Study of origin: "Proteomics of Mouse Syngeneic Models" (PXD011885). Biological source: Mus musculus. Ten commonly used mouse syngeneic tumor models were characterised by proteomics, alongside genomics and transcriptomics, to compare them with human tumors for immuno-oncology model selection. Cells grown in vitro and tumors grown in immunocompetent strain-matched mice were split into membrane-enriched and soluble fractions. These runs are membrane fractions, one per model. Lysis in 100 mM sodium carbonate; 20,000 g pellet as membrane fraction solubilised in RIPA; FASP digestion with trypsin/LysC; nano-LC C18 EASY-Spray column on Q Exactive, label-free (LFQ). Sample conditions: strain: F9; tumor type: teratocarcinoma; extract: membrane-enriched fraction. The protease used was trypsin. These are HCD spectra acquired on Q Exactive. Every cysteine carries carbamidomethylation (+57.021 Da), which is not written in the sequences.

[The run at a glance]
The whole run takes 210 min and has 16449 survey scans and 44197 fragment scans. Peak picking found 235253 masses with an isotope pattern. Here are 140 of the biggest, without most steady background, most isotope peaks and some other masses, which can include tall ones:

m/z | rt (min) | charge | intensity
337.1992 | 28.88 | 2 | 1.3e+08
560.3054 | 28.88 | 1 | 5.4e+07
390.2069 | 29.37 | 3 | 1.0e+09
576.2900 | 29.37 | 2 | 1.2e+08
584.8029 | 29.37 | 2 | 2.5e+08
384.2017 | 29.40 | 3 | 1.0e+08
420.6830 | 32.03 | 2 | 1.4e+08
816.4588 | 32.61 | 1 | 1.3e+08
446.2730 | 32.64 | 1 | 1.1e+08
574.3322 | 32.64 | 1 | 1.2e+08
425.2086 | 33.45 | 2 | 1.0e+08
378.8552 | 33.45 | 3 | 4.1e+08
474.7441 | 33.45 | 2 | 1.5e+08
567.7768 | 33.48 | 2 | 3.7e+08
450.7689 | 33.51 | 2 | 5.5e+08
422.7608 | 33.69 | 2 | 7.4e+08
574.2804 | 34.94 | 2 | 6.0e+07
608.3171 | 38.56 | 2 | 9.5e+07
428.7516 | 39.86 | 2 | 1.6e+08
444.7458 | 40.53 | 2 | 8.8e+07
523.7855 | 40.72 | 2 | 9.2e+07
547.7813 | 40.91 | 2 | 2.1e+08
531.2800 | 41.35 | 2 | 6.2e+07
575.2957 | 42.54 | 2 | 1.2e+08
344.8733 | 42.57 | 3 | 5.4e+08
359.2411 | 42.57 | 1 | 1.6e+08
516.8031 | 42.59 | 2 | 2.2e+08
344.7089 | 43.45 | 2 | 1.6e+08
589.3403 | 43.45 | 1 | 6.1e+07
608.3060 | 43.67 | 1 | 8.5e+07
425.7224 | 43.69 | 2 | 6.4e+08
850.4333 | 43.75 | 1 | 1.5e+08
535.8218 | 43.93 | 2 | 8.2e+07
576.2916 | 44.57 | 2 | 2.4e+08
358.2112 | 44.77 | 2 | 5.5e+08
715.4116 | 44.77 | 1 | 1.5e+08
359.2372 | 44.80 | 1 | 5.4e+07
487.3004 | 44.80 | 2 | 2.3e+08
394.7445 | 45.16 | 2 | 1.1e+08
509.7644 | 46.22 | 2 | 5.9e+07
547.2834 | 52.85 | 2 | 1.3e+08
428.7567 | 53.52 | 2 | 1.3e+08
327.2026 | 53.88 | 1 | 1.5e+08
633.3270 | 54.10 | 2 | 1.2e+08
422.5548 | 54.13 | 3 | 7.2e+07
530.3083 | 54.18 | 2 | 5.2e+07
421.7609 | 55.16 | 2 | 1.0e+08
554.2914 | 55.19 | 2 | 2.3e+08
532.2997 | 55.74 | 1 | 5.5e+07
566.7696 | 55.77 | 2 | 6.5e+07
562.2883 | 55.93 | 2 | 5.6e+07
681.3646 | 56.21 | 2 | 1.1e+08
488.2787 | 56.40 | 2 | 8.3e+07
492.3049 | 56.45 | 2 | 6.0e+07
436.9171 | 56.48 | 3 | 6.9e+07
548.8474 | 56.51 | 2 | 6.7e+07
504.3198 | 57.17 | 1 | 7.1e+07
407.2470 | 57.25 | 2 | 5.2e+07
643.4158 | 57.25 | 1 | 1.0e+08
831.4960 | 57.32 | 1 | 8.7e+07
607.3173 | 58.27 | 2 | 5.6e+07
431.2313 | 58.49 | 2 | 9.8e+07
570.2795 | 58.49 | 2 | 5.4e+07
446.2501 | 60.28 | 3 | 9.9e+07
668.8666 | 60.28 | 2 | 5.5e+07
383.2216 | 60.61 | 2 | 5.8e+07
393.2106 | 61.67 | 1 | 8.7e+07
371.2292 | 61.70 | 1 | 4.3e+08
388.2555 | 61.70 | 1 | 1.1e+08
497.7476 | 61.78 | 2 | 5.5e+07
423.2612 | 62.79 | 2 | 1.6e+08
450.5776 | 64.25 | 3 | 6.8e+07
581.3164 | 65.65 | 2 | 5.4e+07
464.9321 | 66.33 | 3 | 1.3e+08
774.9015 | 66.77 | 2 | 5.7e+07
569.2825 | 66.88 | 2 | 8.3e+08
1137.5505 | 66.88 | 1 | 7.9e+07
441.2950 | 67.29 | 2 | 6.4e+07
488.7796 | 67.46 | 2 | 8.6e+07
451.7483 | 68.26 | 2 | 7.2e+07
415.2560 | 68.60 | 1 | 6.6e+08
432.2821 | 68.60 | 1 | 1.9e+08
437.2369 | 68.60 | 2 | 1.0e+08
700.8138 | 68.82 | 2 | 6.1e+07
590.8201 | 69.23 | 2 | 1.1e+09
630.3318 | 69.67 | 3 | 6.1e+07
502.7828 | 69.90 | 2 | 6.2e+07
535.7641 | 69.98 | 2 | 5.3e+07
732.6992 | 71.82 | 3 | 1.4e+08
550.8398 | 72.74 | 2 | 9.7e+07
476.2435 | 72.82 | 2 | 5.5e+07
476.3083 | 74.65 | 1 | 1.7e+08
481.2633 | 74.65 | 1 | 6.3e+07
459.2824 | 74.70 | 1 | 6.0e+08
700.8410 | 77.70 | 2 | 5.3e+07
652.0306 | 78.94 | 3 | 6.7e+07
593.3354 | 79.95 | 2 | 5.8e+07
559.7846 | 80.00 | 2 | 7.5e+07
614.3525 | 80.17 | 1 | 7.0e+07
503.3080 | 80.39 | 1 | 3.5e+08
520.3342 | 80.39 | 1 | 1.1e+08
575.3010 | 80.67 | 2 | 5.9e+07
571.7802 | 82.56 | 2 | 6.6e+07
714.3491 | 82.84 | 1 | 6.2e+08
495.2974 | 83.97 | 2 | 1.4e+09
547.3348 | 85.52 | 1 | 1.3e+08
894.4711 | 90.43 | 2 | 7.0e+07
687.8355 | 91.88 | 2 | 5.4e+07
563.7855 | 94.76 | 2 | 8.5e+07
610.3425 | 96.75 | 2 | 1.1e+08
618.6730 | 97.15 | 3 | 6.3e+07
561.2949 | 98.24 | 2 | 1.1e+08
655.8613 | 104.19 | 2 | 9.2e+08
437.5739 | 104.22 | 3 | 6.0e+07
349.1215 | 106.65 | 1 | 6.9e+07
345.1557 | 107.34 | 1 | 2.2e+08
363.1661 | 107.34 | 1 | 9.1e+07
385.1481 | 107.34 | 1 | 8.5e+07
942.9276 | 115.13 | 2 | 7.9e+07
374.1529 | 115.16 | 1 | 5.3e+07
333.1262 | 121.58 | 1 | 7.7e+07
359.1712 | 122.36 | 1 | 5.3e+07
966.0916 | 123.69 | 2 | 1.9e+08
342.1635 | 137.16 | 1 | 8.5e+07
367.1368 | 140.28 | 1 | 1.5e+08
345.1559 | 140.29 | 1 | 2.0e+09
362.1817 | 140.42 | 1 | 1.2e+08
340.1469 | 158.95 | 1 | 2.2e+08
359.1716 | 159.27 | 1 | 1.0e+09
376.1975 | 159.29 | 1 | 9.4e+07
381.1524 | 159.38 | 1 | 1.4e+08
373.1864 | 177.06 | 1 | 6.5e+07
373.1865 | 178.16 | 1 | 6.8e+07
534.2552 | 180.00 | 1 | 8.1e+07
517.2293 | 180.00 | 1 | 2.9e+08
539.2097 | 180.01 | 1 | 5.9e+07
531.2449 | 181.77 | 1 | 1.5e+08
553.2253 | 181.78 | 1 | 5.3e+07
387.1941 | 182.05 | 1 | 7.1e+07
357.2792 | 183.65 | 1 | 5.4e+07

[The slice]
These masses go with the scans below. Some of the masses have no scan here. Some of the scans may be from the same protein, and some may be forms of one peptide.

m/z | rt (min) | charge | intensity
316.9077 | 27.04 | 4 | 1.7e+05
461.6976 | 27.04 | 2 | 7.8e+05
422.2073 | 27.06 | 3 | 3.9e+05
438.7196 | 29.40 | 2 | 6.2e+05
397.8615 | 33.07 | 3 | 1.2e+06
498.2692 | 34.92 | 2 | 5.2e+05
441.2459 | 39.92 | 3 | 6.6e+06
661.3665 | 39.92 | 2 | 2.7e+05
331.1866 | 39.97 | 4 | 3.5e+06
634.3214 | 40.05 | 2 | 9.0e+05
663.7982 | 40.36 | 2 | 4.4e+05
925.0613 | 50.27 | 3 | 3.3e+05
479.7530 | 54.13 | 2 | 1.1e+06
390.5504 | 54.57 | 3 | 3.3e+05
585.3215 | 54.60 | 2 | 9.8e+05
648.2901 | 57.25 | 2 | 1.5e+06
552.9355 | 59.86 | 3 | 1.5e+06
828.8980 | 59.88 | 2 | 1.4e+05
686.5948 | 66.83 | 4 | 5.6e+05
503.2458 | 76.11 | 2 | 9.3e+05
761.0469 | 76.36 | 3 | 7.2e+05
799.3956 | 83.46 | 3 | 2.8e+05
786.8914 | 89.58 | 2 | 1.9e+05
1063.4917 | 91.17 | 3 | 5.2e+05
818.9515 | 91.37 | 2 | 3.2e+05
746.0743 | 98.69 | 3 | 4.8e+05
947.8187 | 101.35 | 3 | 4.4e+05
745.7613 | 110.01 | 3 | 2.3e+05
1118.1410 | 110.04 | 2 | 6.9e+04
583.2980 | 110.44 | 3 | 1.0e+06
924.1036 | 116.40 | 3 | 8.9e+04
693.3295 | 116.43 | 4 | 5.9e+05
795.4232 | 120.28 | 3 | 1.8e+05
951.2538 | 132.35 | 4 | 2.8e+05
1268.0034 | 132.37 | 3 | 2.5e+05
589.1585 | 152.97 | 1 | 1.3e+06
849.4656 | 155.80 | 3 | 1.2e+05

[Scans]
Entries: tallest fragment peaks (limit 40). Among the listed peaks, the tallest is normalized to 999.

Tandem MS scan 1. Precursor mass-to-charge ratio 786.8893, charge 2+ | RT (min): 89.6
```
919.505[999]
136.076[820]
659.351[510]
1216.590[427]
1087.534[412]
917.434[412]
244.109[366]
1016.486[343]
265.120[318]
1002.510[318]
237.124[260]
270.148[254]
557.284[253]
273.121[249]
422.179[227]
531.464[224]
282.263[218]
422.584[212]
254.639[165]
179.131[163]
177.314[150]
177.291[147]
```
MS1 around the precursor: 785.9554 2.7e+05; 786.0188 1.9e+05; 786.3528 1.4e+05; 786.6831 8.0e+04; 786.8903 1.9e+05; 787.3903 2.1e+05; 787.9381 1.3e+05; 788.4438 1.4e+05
Fragment assignments: 244.109 -> b2, 659.351 -> y6, 917.434 -> y8, 1016.486 -> y9, 1087.534 -> y10, 1216.590 -> y11
Rank 1: GWLEAVEEPTQTGR (90%)
From: Cullin-associated NEDD8-dissociated protein 2 (Cand2, Q6ZQ73)

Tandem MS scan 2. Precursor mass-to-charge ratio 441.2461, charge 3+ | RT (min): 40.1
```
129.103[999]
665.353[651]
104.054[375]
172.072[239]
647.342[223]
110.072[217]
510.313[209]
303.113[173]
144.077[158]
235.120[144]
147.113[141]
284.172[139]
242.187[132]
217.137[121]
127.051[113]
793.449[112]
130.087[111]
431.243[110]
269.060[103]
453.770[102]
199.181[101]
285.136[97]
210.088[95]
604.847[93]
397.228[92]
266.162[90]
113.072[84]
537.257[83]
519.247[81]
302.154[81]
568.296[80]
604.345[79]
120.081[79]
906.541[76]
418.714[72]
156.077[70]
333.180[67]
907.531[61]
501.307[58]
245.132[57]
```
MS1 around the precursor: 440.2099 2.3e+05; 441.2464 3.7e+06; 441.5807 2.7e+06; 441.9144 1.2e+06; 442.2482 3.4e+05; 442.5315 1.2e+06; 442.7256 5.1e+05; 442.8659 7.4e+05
Fragment assignments: 104.054 -> imm. M, 110.072 -> imm. H, 120.081 -> imm. F, 129.103 -> y1-H2O, 130.087 -> y1-NH3, 144.077 -> a2, 147.113 -> y1, 172.072 -> b2, 217.137 -> internal MI-CO, 235.120 -> internal PH, 242.187 -> internal LK, 245.132 -> internal MI, 266.162 -> y2-H2O, 284.172 -> y2, 285.136 -> internal HF, 302.154 -> internal GMI, 303.113 -> b3, 333.180 -> y5 2+, 397.228 -> y6 2+, 431.243 -> y3, 453.770 -> y7 2+, 510.313 -> y8 2+, 519.247 -> internal PHFH, 568.296 -> y4, 604.345 -> y10 2+, 604.847 -> y10 2+ isotope, 665.353 -> y5, 793.449 -> y6, 906.541 -> y7
Rank 1: NGMILKPHFHK (99%)
From: Large ribosomal subunit protein eL13 (Rpl13, P47963)

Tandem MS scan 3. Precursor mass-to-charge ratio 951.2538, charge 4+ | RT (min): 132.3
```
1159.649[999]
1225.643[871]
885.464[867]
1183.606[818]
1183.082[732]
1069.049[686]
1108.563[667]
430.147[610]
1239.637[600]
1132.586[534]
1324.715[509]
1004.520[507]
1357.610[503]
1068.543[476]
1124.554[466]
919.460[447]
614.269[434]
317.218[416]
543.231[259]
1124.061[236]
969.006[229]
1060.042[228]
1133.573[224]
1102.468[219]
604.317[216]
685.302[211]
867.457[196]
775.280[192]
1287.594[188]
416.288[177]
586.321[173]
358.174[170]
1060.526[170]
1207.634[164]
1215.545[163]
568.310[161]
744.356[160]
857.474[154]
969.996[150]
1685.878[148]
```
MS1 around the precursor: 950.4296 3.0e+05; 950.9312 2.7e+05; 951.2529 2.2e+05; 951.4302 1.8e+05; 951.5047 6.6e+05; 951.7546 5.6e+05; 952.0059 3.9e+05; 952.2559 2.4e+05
Fragment assignments: 317.218 -> y3, 358.174 -> internal TQQ, 416.288 -> y4, 568.310 -> b7-H2O, 586.321 -> b7, 744.356 -> internal PEFEQI, 857.474 -> a10, 867.457 -> b10-H2O, 885.464 -> b10, 919.460 -> y15 2+, 969.006 -> y16 2+, 1004.520 -> y17 2+, 1060.042 -> y18-NH3 2+, 1068.543 -> y18 2+, 1069.049 -> y18 2+ isotope, 1108.563 -> b13-H2O, 1124.061 -> y19-NH3 2+, 1124.554 -> y19-NH3 2+ isotope, 1132.586 -> y19 2+, 1159.649 -> y10, 1183.082 -> y20 2+, 1207.634 -> b14-H2O, 1225.643 -> b14, 1239.637 -> y21 2+, 1324.715 -> b15
Rank 1: IGTSGGIGLEPGSVVITQQAVNECFKPEFEQIVLGK (90%)
From: Uridine phosphorylase 1 (Upp1, P52624)

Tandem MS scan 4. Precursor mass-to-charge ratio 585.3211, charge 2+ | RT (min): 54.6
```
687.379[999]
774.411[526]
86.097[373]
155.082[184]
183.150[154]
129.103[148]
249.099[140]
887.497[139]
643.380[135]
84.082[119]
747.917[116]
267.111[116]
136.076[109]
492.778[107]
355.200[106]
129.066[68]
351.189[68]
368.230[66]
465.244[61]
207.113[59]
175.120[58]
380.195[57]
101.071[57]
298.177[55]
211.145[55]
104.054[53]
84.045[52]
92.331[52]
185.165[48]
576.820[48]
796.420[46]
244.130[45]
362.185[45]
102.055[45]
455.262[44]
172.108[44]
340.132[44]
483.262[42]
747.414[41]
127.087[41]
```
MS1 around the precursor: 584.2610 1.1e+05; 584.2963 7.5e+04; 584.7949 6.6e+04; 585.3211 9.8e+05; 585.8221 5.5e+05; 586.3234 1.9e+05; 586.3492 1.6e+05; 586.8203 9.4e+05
Fragment assignments: 84.045 -> imm. Q-NH3, 86.097 -> imm. L/I, 101.071 -> a2, 127.087 -> internal GP-CO, 129.066 -> b2, 155.082 -> internal GP, 175.120 -> y1, 183.150 -> internal PL-CO, 211.145 -> internal PL, 298.177 -> internal PLS, 355.200 -> internal GPLS, 455.262 -> a6, 465.244 -> b6-H2O, 483.262 -> b6, 492.778 -> y9 2+, 687.379 -> y6, 774.411 -> y7, 887.497 -> y8
Rank 1: GAGPLSPSIQSR (99%)
From: Receptor-type tyrosine-protein phosphatase F (Ptprf, A2A8L5)

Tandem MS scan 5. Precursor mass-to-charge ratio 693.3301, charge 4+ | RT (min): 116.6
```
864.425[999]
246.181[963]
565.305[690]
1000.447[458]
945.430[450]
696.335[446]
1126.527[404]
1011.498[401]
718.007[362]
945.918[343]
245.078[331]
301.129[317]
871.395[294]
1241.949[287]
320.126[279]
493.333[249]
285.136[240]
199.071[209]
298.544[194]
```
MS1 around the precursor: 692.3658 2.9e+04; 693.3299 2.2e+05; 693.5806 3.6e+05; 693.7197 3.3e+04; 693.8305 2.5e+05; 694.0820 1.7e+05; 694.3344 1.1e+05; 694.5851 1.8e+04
Fragment assignments: 245.078 -> b2, 246.181 -> y2, 285.136 -> internal HF, 301.129 -> internal YH, 320.126 -> internal FGD, 565.305 -> y5, 696.335 -> y6, 864.425 -> y8, 871.395 -> b15-H2O 2+, 945.430 -> b16-NH3 2+, 1000.447 -> b8-H2O, 1011.498 -> y9, 1126.527 -> y10
Rank 1: EDVLYHFNLSTSTHDFPAMFGDVK (90%)
From: Uridine phosphorylase 1 (Upp1, P52624)

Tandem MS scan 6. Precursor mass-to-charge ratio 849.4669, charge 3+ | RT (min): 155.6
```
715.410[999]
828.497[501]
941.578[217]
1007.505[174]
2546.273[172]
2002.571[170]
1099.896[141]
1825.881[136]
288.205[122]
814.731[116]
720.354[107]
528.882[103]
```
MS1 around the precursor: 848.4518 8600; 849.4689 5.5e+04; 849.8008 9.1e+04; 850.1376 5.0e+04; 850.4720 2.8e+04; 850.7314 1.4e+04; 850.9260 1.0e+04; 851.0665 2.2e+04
Fragment assignments: 288.205 -> y2, 715.410 -> y6, 828.497 -> y7, 941.578 -> y8, 1007.505 -> b10
Rank 1: FLGGTTDTTILEADAVLLGLQEIR (60%)
From: Small ribosomal subunit protein bS1m (Mrps28, Q9CY16), if the peptide is right

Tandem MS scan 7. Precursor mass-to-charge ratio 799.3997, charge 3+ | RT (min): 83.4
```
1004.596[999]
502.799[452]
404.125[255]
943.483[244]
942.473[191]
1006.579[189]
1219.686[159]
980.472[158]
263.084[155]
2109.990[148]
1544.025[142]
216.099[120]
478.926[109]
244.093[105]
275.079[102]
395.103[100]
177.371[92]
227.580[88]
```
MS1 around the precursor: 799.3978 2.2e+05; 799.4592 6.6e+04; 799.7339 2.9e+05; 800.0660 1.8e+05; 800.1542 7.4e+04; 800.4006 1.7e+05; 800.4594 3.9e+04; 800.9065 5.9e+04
Fragment assignments: 216.099 -> a2, 244.093 -> b2, 404.125 -> b3, 502.799 -> y10 2+, 1004.596 -> y10, 1219.686 -> y12
Rank 1: NECVSLINCSSQPPLVSHGIGK (60%)
From: Double-stranded RNA-binding protein Staufen homolog 1 (Stau1, Q9Z108), if the peptide is right

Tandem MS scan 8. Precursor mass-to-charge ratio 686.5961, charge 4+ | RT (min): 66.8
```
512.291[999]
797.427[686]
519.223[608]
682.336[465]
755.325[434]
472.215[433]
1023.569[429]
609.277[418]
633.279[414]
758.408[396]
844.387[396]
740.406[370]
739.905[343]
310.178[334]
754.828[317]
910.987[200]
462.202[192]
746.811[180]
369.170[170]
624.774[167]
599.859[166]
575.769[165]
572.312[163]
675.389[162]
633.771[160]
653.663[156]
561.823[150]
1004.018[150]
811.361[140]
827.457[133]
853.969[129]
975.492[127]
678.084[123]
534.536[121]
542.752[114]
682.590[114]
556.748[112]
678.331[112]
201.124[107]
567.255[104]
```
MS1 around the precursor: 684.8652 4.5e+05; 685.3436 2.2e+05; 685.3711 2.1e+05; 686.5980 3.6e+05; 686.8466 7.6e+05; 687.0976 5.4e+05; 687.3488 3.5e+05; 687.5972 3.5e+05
Fragment assignments: 369.170 -> b6 2+, 462.202 -> b8 2+, 472.215 -> b4, 512.291 -> y10 2+, 519.223 -> b9 2+, 561.823 -> y11 2+, 567.255 -> b10-NH3 2+, 575.769 -> b10 2+, 609.277 -> b5, 624.774 -> b11-NH3 2+, 633.279 -> b11 2+, 675.389 -> y13 2+, 682.336 -> precursor-NH3 4+, 682.590 -> precursor-NH3 4+ isotope, 739.905 -> y14 2+, 740.406 -> y14 2+ isotope, 754.828 -> b13 2+, 755.325 -> b13 2+ isotope, 797.427 -> y15 2+, 811.361 -> b14 2+, 827.457 -> y8, 853.969 -> y16 2+, 910.987 -> y17 2+, 975.492 -> y18 2+, 1004.018 -> y19 2+, 1023.569 -> y10
Rank 1: AREDHQGENLDENLVPVAAAEGRPR (99%)
From: E3 ubiquitin-protein ligase AMFR (Amfr, Q9R049)

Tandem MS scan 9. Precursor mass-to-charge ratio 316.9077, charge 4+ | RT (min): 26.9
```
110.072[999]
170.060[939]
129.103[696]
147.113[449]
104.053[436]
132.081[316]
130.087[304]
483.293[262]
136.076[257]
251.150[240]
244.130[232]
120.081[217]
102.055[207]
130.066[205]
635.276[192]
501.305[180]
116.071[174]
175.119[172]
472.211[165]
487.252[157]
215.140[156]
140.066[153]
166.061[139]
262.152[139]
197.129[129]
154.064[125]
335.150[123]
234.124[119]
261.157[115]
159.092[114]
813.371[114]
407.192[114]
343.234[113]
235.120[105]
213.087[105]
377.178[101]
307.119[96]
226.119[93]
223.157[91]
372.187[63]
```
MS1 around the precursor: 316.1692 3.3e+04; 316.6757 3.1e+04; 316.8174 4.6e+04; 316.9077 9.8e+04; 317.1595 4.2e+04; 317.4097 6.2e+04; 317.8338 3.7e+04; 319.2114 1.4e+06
Fragment assignments: 102.055 -> imm. E, 110.072 -> imm. H, 129.103 -> y1-H2O, 130.087 -> y1-NH3, 147.113 -> y1, 159.092 -> imm. W, 235.120 -> y4-H2O 2+, 244.130 -> y4 2+, 261.157 -> y2, 372.187 -> y3-H2O, 487.252 -> y4
Rank 1: WHPDKNPENK (90%)
From: DnaJ homolog subfamily B member 6 (Dnajb6, O54946) (or a close relative)

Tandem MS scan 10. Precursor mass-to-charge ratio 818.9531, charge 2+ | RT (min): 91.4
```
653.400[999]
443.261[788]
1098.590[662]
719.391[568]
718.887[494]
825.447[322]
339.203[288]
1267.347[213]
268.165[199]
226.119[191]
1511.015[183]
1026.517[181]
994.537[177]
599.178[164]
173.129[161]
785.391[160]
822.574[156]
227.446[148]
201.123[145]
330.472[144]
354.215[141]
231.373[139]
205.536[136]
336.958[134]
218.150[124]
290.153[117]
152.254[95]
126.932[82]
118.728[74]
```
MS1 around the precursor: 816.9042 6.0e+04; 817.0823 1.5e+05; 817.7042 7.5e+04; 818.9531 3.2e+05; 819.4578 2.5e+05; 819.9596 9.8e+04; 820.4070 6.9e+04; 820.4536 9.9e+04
Fragment assignments: 173.129 -> a2, 201.123 -> b2, 218.150 -> y2, 226.119 -> internal PQ, 268.165 -> internal LPG, 339.203 -> internal LPQ, 354.215 -> internal PQK, 443.261 -> y4, 653.400 -> y6, 718.887 -> y15 2+, 719.391 -> y15 2+ isotope, 825.447 -> y8, 994.537 -> y10-NH3, 1098.590 -> y11
Rank 1: SLPGLASSVGDPLPQKA (90%)
From: Probable ATP-dependent RNA helicase DDX28 (Ddx28, Q9CWT6)

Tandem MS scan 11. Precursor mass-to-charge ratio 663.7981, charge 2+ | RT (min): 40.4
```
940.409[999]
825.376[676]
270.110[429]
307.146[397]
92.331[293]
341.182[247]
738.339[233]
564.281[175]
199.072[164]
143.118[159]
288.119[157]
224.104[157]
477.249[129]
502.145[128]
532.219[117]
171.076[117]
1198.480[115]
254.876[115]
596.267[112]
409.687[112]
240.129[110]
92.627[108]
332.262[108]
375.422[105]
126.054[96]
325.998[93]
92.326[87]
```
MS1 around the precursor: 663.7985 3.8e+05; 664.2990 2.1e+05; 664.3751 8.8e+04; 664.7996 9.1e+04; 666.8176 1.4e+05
Fragment assignments: 199.072 -> b2-H2O, 270.110 -> b3-H2O, 288.119 -> b3, 307.146 -> y2, 477.249 -> y4, 564.281 -> y5, 738.339 -> y7, 825.376 -> y8, 940.409 -> y9
Rank 1: ESAVDSSSSGLCK (99%)
From: a variant or close relative of La-related protein 7 (Larp7, Q05CL8)

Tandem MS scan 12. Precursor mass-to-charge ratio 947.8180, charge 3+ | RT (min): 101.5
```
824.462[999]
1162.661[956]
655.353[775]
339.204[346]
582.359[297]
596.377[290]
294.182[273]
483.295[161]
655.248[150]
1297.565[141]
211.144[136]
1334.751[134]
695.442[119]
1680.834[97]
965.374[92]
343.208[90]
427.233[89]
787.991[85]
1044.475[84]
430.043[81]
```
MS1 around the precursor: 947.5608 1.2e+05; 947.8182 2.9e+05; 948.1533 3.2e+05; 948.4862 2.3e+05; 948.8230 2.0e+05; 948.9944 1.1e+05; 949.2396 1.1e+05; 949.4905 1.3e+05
Fragment assignments: 211.144 -> internal PL, 339.204 -> internal PLQ, 343.208 -> y3, 824.462 -> y8, 1162.661 -> y11, 1297.565 -> b13, 1334.751 -> y13
Rank 1: ALSQPEDGSGEPEPLTAPLQPEALAPAR (60%)
From: E3 ubiquitin-protein ligase AMFR (Amfr, Q9R049), if the peptide is right

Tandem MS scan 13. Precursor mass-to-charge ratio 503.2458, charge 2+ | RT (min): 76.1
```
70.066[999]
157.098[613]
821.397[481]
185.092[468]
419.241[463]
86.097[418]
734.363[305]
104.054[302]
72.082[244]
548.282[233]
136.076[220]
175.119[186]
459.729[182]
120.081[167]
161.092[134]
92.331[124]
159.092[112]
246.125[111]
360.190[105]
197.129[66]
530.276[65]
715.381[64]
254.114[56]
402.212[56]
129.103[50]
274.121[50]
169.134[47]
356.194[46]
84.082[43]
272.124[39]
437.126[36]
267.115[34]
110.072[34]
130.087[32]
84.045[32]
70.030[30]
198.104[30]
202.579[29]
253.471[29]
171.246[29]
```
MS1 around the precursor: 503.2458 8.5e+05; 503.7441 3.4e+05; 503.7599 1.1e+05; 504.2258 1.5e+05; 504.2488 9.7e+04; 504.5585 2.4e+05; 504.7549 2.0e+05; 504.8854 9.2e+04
Fragment assignments: 70.066 -> imm. P, 84.045 -> imm. E-H2O, 120.081 -> imm. F, 157.098 -> a2, 159.092 -> imm. W, 175.119 -> y1, 185.092 -> b2, 246.125 -> internal SW-CO, 254.114 -> b3-H2O, 272.124 -> b3, 274.121 -> internal SW, 402.212 -> y3-NH3, 419.241 -> y3, 459.729 -> y7 2+, 530.276 -> y4-H2O, 548.282 -> y4, 734.363 -> y5, 821.397 -> y6
Rank 1: SPSWEPFR (99%)
From: Heat shock protein beta-1 (Hspb1, P14602)

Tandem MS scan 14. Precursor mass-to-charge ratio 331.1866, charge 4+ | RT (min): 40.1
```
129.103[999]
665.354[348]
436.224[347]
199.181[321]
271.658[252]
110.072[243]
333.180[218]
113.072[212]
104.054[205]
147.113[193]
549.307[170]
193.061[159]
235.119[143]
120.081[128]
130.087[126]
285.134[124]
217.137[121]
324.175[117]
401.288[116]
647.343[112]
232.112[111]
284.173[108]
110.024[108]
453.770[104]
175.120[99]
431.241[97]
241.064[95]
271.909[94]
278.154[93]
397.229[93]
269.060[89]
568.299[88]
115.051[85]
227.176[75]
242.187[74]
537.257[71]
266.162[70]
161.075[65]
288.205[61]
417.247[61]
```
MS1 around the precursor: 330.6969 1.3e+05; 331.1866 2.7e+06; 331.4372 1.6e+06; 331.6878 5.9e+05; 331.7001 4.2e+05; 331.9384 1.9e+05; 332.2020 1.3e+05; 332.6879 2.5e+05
Same neutral mass as scan 2, at another charge and at about the same time. Shared peaks include scan 2's y1, y2, y3, y4, y5, y5 2+, y6 2+ and y7 2+.
Fragment assignments: 104.054 -> imm. M, 110.072 -> imm. H, 120.081 -> imm. F, 129.103 -> y1-H2O, 130.087 -> y1-NH3, 147.113 -> y1, 266.162 -> y2-H2O, 284.173 -> y2, 333.180 -> y5 2+, 397.229 -> y6 2+, 431.241 -> y3, 453.770 -> y7 2+, 568.299 -> y4, 665.354 -> y5
Rank 1: NGMILKPHFHK (99%)
From: Large ribosomal subunit protein eL13 (Rpl13, P47963)

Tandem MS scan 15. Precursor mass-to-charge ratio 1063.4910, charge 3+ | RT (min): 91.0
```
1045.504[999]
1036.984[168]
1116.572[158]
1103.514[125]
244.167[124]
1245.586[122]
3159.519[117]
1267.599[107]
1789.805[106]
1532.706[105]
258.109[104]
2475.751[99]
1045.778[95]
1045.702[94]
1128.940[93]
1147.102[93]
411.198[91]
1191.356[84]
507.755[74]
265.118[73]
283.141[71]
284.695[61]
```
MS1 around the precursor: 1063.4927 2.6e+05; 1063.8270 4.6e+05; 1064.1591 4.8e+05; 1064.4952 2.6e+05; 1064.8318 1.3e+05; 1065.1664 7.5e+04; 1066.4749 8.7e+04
Fragment assignments: 244.167 -> y2, 258.109 -> internal QE, 283.141 -> internal PGQ, 411.198 -> internal PGQQ, 1036.984 -> y18-NH3 2+, 1045.504 -> y18 2+, 1116.572 -> y10, 1267.599 -> y22 2+
Rank 1: FSQEYESIDPGQQFTWENSNSEVNKPK (60%)
From: Receptor-type tyrosine-protein phosphatase F (Ptprf, A2A8L5), if the peptide is right

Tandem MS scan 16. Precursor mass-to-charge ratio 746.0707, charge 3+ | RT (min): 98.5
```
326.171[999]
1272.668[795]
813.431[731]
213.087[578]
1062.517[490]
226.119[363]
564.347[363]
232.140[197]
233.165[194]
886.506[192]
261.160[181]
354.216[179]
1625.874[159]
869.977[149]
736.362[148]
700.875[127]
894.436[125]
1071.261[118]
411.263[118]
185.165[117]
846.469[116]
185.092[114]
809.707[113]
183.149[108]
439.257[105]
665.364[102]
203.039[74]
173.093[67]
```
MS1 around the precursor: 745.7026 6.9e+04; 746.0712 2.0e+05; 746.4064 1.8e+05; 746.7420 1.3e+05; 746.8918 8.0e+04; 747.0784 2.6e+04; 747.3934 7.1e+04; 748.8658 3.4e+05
Fragment assignments: 173.093 -> b2, 185.092 -> internal PD-CO, 213.087 -> internal PD, 226.119 -> internal PQ, 232.140 -> y2, 233.165 -> internal FI-CO, 261.160 -> internal FI, 326.171 -> internal PDL, 354.216 -> internal PQK, 439.257 -> internal PDLL, 564.347 -> internal PQKPL, 700.875 -> y13 2+, 736.362 -> y6, 813.431 -> y15 2+, 869.977 -> y16 2+, 894.436 -> y8, 1062.517 -> y10, 1272.668 -> y12, 1625.874 -> y15
Rank 1: TAPDLLPQKPLPASAFIEDGR (90%)
From: Receptor-type tyrosine-protein phosphatase F (Ptprf, A2A8L5)

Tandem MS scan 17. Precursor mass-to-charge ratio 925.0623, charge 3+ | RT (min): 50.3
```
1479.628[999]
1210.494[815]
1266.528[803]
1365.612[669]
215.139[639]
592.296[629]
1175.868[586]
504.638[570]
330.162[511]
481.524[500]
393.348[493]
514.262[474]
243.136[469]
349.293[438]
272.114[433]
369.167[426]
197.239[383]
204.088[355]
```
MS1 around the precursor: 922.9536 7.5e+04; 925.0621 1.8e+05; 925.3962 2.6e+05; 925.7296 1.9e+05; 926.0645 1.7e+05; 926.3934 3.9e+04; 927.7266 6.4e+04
Fragment assignments: 215.139 -> a2, 243.136 -> b2, 330.162 -> b3, 592.296 -> y5, 1210.494 -> y11, 1479.628 -> y14
Rank 1: LESEMETDCKAPTAGSGQECSTQEK (60%)
From: La-related protein 7 (Larp7, Q05CL8), if the peptide is right

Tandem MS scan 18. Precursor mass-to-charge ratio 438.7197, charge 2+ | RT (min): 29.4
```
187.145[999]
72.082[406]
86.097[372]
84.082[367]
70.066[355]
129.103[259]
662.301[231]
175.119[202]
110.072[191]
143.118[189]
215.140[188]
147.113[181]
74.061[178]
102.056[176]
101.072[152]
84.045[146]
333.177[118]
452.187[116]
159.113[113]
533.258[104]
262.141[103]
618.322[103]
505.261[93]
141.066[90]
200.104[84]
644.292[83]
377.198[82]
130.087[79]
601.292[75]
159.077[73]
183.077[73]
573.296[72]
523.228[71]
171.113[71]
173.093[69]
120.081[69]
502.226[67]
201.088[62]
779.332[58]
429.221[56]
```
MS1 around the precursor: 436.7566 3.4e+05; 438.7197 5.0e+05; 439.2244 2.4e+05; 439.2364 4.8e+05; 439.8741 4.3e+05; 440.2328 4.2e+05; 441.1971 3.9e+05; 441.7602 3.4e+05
Fragment assignments: 74.061 -> a1, 84.045 -> imm. E-H2O, 84.082 -> imm. K-NH3, 86.097 -> imm. L/I, 102.056 -> imm. E, 129.103 -> y1-H2O, 130.087 -> y1-NH3, 147.113 -> y1, 173.093 -> internal EA-CO, 183.077 -> internal EA-H2O, 187.145 -> a2, 201.088 -> internal EA, 215.140 -> b2, 262.141 -> y2, 333.177 -> y3, 533.258 -> y5, 644.292 -> y6-H2O, 662.301 -> y6
Rank 1: TLEAEADK (99%)
From: Metalloendopeptidase OMA1, mitochondrial (Oma1, Q9D8H7)

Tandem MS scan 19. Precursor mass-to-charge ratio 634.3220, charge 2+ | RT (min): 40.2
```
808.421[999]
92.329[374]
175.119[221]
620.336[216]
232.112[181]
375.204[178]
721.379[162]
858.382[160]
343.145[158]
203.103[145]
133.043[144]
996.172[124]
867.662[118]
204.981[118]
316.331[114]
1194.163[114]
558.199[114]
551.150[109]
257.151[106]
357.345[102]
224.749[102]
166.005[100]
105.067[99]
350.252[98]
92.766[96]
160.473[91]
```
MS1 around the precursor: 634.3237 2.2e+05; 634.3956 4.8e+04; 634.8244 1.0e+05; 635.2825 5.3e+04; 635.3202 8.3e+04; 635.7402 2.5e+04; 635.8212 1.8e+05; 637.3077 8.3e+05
Fragment assignments: 133.043 -> imm. C(cam), 175.119 -> y1, 343.145 -> b3-H2O, 620.336 -> y6, 721.379 -> y7, 808.421 -> y8
Rank 1: VTCVSTGSTTVR (90%)
From: Receptor-type tyrosine-protein phosphatase F (Ptprf, A2A8L5)

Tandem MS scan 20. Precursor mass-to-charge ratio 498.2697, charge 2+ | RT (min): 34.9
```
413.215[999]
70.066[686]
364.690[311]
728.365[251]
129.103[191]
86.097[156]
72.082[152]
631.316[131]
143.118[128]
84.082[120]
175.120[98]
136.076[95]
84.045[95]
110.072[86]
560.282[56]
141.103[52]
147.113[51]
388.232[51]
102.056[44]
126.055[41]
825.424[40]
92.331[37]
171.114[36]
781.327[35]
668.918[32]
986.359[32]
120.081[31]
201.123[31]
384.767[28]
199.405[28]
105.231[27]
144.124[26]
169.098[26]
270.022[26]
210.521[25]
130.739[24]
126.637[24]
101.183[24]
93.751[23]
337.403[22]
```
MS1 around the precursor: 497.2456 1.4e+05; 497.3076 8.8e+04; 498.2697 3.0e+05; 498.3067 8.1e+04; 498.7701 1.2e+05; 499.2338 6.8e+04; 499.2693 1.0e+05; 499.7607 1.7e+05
Fragment assignments: 70.066 -> imm. P, 72.082 -> imm. V, 141.103 -> internal AP-CO, 143.118 -> a2, 169.098 -> internal AP, 171.114 -> b2, 175.120 -> y1, 364.690 -> y8 2+, 388.232 -> y4, 413.215 -> y9 2+, 560.282 -> y6, 631.316 -> y7, 728.365 -> y8, 825.424 -> y9
Rank 1: VAPPAGDAAAR (99%)
From: Isoform 2 of Long-chain fatty acid transport protein 3 (Slc27a3, O88561-2) (or a close relative)

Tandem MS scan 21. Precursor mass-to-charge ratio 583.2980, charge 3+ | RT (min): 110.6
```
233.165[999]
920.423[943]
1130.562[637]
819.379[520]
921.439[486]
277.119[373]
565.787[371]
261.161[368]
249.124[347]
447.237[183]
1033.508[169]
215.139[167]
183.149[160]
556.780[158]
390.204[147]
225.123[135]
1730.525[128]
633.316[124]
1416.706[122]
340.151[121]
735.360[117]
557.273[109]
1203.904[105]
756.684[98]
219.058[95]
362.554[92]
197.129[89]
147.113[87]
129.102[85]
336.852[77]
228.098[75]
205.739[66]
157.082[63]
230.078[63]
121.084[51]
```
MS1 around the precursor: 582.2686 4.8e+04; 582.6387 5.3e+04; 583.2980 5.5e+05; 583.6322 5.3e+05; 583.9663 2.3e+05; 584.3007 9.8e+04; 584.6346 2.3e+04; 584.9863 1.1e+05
Fragment assignments: 129.102 -> y1-H2O, 147.113 -> y1, 197.129 -> internal LT-H2O, 215.139 -> internal LT, 233.165 -> a2, 249.124 -> internal FE-CO, 261.161 -> b2, 277.119 -> internal FE, 390.204 -> b3, 447.237 -> y3, 556.780 -> y9-H2O 2+, 557.273 -> y9-NH3 2+, 565.787 -> y9 2+, 633.316 -> y4, 735.360 -> y12-H2O 2+, 819.379 -> y6, 920.423 -> y7, 1033.508 -> y8, 1130.562 -> y9
Rank 1: LFELDPLTGEWHYK (99%)
From: Oxysterol-binding protein-related protein 8 (Osbpl8, B9EJ86)

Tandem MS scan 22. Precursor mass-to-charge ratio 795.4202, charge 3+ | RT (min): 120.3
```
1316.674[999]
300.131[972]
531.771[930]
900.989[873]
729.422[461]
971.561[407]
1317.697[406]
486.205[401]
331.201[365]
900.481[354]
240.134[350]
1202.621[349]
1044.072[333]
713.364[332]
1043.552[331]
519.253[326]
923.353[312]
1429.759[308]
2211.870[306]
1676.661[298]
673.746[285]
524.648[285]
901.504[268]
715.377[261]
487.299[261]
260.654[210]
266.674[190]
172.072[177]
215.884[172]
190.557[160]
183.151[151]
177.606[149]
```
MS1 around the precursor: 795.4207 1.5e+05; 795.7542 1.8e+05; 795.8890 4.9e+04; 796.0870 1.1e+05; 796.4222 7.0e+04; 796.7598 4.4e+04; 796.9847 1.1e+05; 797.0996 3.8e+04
Fragment assignments: 172.072 -> b2, 300.131 -> b3, 331.201 -> y3, 486.205 -> b4, 487.299 -> y4, 715.377 -> y12 2+, 729.422 -> y6, 900.481 -> y16 2+, 971.561 -> y8, 1202.621 -> y10, 1316.674 -> y11, 1429.759 -> y12
Rank 1: NGQWVGTVLLNACEIIERPSK (99%)
From: Oxysterol-binding protein-related protein 8 (Osbpl8, B9EJ86)

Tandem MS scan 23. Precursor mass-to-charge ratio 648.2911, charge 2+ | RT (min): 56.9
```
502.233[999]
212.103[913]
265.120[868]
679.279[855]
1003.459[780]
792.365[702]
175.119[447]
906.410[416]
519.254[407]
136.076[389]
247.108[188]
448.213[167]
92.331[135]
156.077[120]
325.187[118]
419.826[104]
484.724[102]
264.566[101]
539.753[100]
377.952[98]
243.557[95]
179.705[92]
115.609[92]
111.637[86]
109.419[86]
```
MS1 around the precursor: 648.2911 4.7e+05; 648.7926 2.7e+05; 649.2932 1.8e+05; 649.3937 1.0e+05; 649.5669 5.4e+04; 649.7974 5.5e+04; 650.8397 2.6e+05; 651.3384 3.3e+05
Fragment assignments: 136.076 -> imm. Y, 175.119 -> y1, 212.103 -> internal PN, 265.120 -> a2, 325.187 -> internal PNI, 448.213 -> y4, 502.233 -> y9 2+, 519.254 -> y5, 679.279 -> y6, 792.365 -> y7, 906.410 -> y8, 1003.459 -> y9
Rank 1: EYPNICAGTDR (99%)
From: Uridine phosphorylase 1 (Upp1, P52624)

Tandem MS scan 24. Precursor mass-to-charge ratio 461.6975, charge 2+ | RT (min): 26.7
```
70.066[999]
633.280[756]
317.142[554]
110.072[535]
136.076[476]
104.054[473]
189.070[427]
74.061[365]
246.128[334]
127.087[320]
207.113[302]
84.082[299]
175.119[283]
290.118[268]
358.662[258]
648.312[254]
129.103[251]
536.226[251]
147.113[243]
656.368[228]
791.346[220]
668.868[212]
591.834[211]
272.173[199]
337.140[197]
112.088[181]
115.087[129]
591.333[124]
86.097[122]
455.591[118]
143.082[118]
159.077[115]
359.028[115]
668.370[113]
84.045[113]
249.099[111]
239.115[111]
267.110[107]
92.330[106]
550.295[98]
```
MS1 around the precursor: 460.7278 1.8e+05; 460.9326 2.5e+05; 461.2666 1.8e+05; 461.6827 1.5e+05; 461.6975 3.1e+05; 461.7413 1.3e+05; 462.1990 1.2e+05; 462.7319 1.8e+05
Fragment assignments: 70.066 -> imm. P, 74.061 -> imm. T, 104.054 -> imm. M, 112.088 -> imm. R-NH3, 159.077 -> internal GT, 175.119 -> y1, 189.070 -> b2, 290.118 -> b3, 317.142 -> y5 2+, 358.662 -> y6-H2O 2+, 536.226 -> y4, 633.280 -> y5, 791.346 -> y7
Rank 1: MGTPSCNR (99%)
From: DnaJ homolog subfamily B member 12 (Dnajb12, Q9QYI4)

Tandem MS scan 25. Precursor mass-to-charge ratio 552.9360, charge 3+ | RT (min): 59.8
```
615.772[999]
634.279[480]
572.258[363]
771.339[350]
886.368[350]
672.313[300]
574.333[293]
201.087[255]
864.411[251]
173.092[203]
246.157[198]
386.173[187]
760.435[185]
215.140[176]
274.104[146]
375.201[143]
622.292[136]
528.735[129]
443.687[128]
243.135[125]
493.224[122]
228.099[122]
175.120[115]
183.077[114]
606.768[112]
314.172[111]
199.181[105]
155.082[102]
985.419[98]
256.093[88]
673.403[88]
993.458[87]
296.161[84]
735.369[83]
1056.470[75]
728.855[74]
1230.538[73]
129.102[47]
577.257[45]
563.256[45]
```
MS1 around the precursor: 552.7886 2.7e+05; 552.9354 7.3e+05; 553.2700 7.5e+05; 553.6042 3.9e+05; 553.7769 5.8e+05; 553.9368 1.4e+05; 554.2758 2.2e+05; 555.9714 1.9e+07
Fragment assignments: 173.092 -> a2, 175.120 -> y1, 183.077 -> b2-H2O, 201.087 -> b2, 246.157 -> y2, 296.161 -> b3-H2O, 314.172 -> b3, 375.201 -> y3, 386.173 -> y7 2+, 443.687 -> y8 2+, 493.224 -> y9 2+, 528.735 -> y10 2+, 563.256 -> y11-H2O 2+, 572.258 -> y11 2+, 577.257 -> y5, 606.768 -> y12-H2O 2+, 615.772 -> y12 2+, 634.279 -> y6, 672.313 -> y13 2+, 728.855 -> y14 2+, 771.339 -> y7, 886.368 -> y8, 1056.470 -> y10, 1230.538 -> y12
Rank 1: EALLSSAVDHGSDEAR (99%)
From: T-complex protein 1 subunit beta (Cct2, P80314)

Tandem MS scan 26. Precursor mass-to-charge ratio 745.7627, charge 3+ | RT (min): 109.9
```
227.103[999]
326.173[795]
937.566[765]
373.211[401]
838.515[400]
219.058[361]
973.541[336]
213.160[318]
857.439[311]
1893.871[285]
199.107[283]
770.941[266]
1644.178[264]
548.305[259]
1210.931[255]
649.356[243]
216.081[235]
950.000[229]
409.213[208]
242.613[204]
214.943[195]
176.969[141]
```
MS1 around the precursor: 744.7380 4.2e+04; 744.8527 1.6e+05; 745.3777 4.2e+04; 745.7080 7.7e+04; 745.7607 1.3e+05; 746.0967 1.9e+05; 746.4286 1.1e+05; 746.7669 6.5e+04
Fragment assignments: 213.160 -> b2, 326.173 -> internal VPE, 548.305 -> y5, 649.356 -> y6, 838.515 -> b8, 857.439 -> y8-NH3, 937.566 -> b9, 973.541 -> y9
Rank 1: VLLALQEAVPEVVQPTSVQSK (90%)
From: Probable ATP-dependent RNA helicase DDX28 (Ddx28, Q9CWT6)

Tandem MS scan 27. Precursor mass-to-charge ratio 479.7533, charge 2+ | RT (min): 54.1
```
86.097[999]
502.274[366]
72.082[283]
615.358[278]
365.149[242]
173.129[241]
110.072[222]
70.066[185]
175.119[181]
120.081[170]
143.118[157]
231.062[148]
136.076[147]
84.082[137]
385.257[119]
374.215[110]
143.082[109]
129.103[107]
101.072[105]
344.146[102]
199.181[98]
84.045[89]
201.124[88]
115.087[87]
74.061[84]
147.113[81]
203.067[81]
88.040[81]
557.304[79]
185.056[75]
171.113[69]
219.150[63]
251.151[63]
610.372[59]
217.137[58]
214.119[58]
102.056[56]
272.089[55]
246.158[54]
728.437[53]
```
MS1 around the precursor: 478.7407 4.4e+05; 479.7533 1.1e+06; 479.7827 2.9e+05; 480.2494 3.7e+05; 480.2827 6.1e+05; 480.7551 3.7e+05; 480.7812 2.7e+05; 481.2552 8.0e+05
Fragment assignments: 84.045 -> imm. Q-NH3, 86.097 -> imm. L/I, 88.040 -> a1, 101.072 -> imm. Q, 175.119 -> y1, 203.067 -> a2, 231.062 -> b2, 246.158 -> y2, 344.146 -> b3, 374.215 -> y3, 502.274 -> y4, 615.358 -> y5, 728.437 -> y6
Rank 1: DDLLQQAR (99%)
From: E3 ubiquitin-protein ligase AMFR (Amfr, Q9R049)

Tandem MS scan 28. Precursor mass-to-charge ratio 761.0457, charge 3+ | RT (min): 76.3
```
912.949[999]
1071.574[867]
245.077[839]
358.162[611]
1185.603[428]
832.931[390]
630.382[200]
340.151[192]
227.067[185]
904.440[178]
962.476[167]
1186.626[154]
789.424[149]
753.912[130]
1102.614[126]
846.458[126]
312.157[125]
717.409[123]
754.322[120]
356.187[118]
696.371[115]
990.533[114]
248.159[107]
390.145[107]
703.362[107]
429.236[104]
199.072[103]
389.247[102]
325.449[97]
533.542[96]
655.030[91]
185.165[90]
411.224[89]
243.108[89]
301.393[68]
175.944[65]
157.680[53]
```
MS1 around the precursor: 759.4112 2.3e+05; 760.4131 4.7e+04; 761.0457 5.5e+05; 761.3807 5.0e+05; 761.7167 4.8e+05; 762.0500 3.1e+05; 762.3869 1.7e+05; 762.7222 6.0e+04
Fragment assignments: 227.067 -> b2-H2O, 245.077 -> b2, 248.159 -> y2, 340.151 -> b3-H2O, 358.162 -> b3, 390.145 -> internal CSAA, 630.382 -> y6, 717.409 -> y7, 753.912 -> y14 2+, 789.424 -> y15 2+, 832.931 -> y16 2+, 846.458 -> y8, 904.440 -> y17-NH3 2+, 912.949 -> y17 2+, 962.476 -> y18 2+, 1071.574 -> y10, 1185.603 -> y11
Rank 1: EDLVCSAALHNPQESPATLTK (99%)
From: Reticulon-4 (Rtn4, Q99P72)

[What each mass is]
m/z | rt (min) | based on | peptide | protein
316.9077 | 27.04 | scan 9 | WHPDKNPENK | Dnajb6 (or a close relative)
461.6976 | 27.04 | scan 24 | MGTPSCNR | Dnajb12
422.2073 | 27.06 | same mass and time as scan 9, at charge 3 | WHPDKNPENK | Dnajb6 (or a close relative)
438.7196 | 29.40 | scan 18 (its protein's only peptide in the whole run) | TLEAEADK | Oma1 (rests on one peptide)
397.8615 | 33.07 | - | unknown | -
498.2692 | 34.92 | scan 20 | VAPPAGDAAAR | Slc27a3 (or a close relative)
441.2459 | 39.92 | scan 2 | NGMILKPHFHK | Rpl13
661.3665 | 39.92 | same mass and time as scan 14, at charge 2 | NGMILKPHFHK | Rpl13
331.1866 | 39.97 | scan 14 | NGMILKPHFHK | Rpl13
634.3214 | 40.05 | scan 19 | VTCVSTGSTTVR | Ptprf
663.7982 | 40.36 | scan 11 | ESAVDSSSSGLCK | a variant or close relative of Larp7
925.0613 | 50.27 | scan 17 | LESEMETDCKAPTAGSGQECSTQEK (uncertain) | Larp7, if the peptide is right
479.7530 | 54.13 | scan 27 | DDLLQQAR | Amfr
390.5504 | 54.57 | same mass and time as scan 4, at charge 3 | GAGPLSPSIQSR | Ptprf
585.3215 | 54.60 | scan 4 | GAGPLSPSIQSR | Ptprf
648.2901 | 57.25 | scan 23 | EYPNICAGTDR | Upp1
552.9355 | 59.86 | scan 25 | EALLSSAVDHGSDEAR | Cct2
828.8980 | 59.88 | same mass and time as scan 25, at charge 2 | EALLSSAVDHGSDEAR | Cct2
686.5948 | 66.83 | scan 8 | AREDHQGENLDENLVPVAAAEGRPR | Amfr
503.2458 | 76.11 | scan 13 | SPSWEPFR | Hspb1
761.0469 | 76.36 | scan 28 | EDLVCSAALHNPQESPATLTK | Rtn4
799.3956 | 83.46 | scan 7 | NECVSLINCSSQPPLVSHGIGK (uncertain) | Stau1, if the peptide is right
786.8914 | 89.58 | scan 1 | GWLEAVEEPTQTGR | Cand2
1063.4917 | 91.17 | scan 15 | FSQEYESIDPGQQFTWENSNSEVNKPK (uncertain) | Ptprf, if the peptide is right
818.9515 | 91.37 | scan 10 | SLPGLASSVGDPLPQKA | Ddx28
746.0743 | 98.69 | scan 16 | TAPDLLPQKPLPASAFIEDGR | Ptprf
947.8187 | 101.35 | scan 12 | ALSQPEDGSGEPEPLTAPLQPEALAPAR (uncertain) | Amfr, if the peptide is right
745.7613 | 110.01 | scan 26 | VLLALQEAVPEVVQPTSVQSK | Ddx28
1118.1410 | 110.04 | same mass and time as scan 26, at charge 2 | VLLALQEAVPEVVQPTSVQSK | Ddx28
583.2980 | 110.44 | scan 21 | LFELDPLTGEWHYK | Osbpl8
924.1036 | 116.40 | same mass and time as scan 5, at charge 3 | EDVLYHFNLSTSTHDFPAMFGDVK | Upp1
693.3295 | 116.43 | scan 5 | EDVLYHFNLSTSTHDFPAMFGDVK | Upp1
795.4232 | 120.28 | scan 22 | NGQWVGTVLLNACEIIERPSK | Osbpl8
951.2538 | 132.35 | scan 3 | IGTSGGIGLEPGSVVITQQAVNECFKPEFEQIVLGK | Upp1
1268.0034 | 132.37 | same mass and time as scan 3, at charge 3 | IGTSGGIGLEPGSVVITQQAVNECFKPEFEQIVLGK | Upp1
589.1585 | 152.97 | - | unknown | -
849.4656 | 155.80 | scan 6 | FLGGTTDTTILEADAVLLGLQEIR (uncertain) | Mrps28, if the peptide is right

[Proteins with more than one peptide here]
- Scans 3, 5 and 23: 3 peptides of Uridine phosphorylase 1 (Upp1, P52624). These scans cover residues 32-55, 85-95 and 140-175 of its 311 residues.
- Scans 4, 16 and 19: 3 peptides of Receptor-type tyrosine-protein phosphatase F (Ptprf, A2A8L5). These scans cover residues 613-624, 986-997 and 1086-1106 of its 1898 residues. Scan 15 may belong here too.
- Scans 8 and 27: 2 peptides of E3 ubiquitin-protein ligase AMFR (Amfr, Q9R049). These scans cover residues 390-414 and 587-594 of its 643 residues. Scan 12 may belong here too.
- Scans 10 and 26: 2 peptides of Probable ATP-dependent RNA helicase DDX28 (Ddx28, Q9CWT6). These scans cover residues 137-157 and 524-540 of its 540 residues.
- Scans 21 and 22: 2 peptides of Oxysterol-binding protein-related protein 8 (Osbpl8, B9EJ86). These scans cover residues 184-204 and 731-744 of its 889 residues.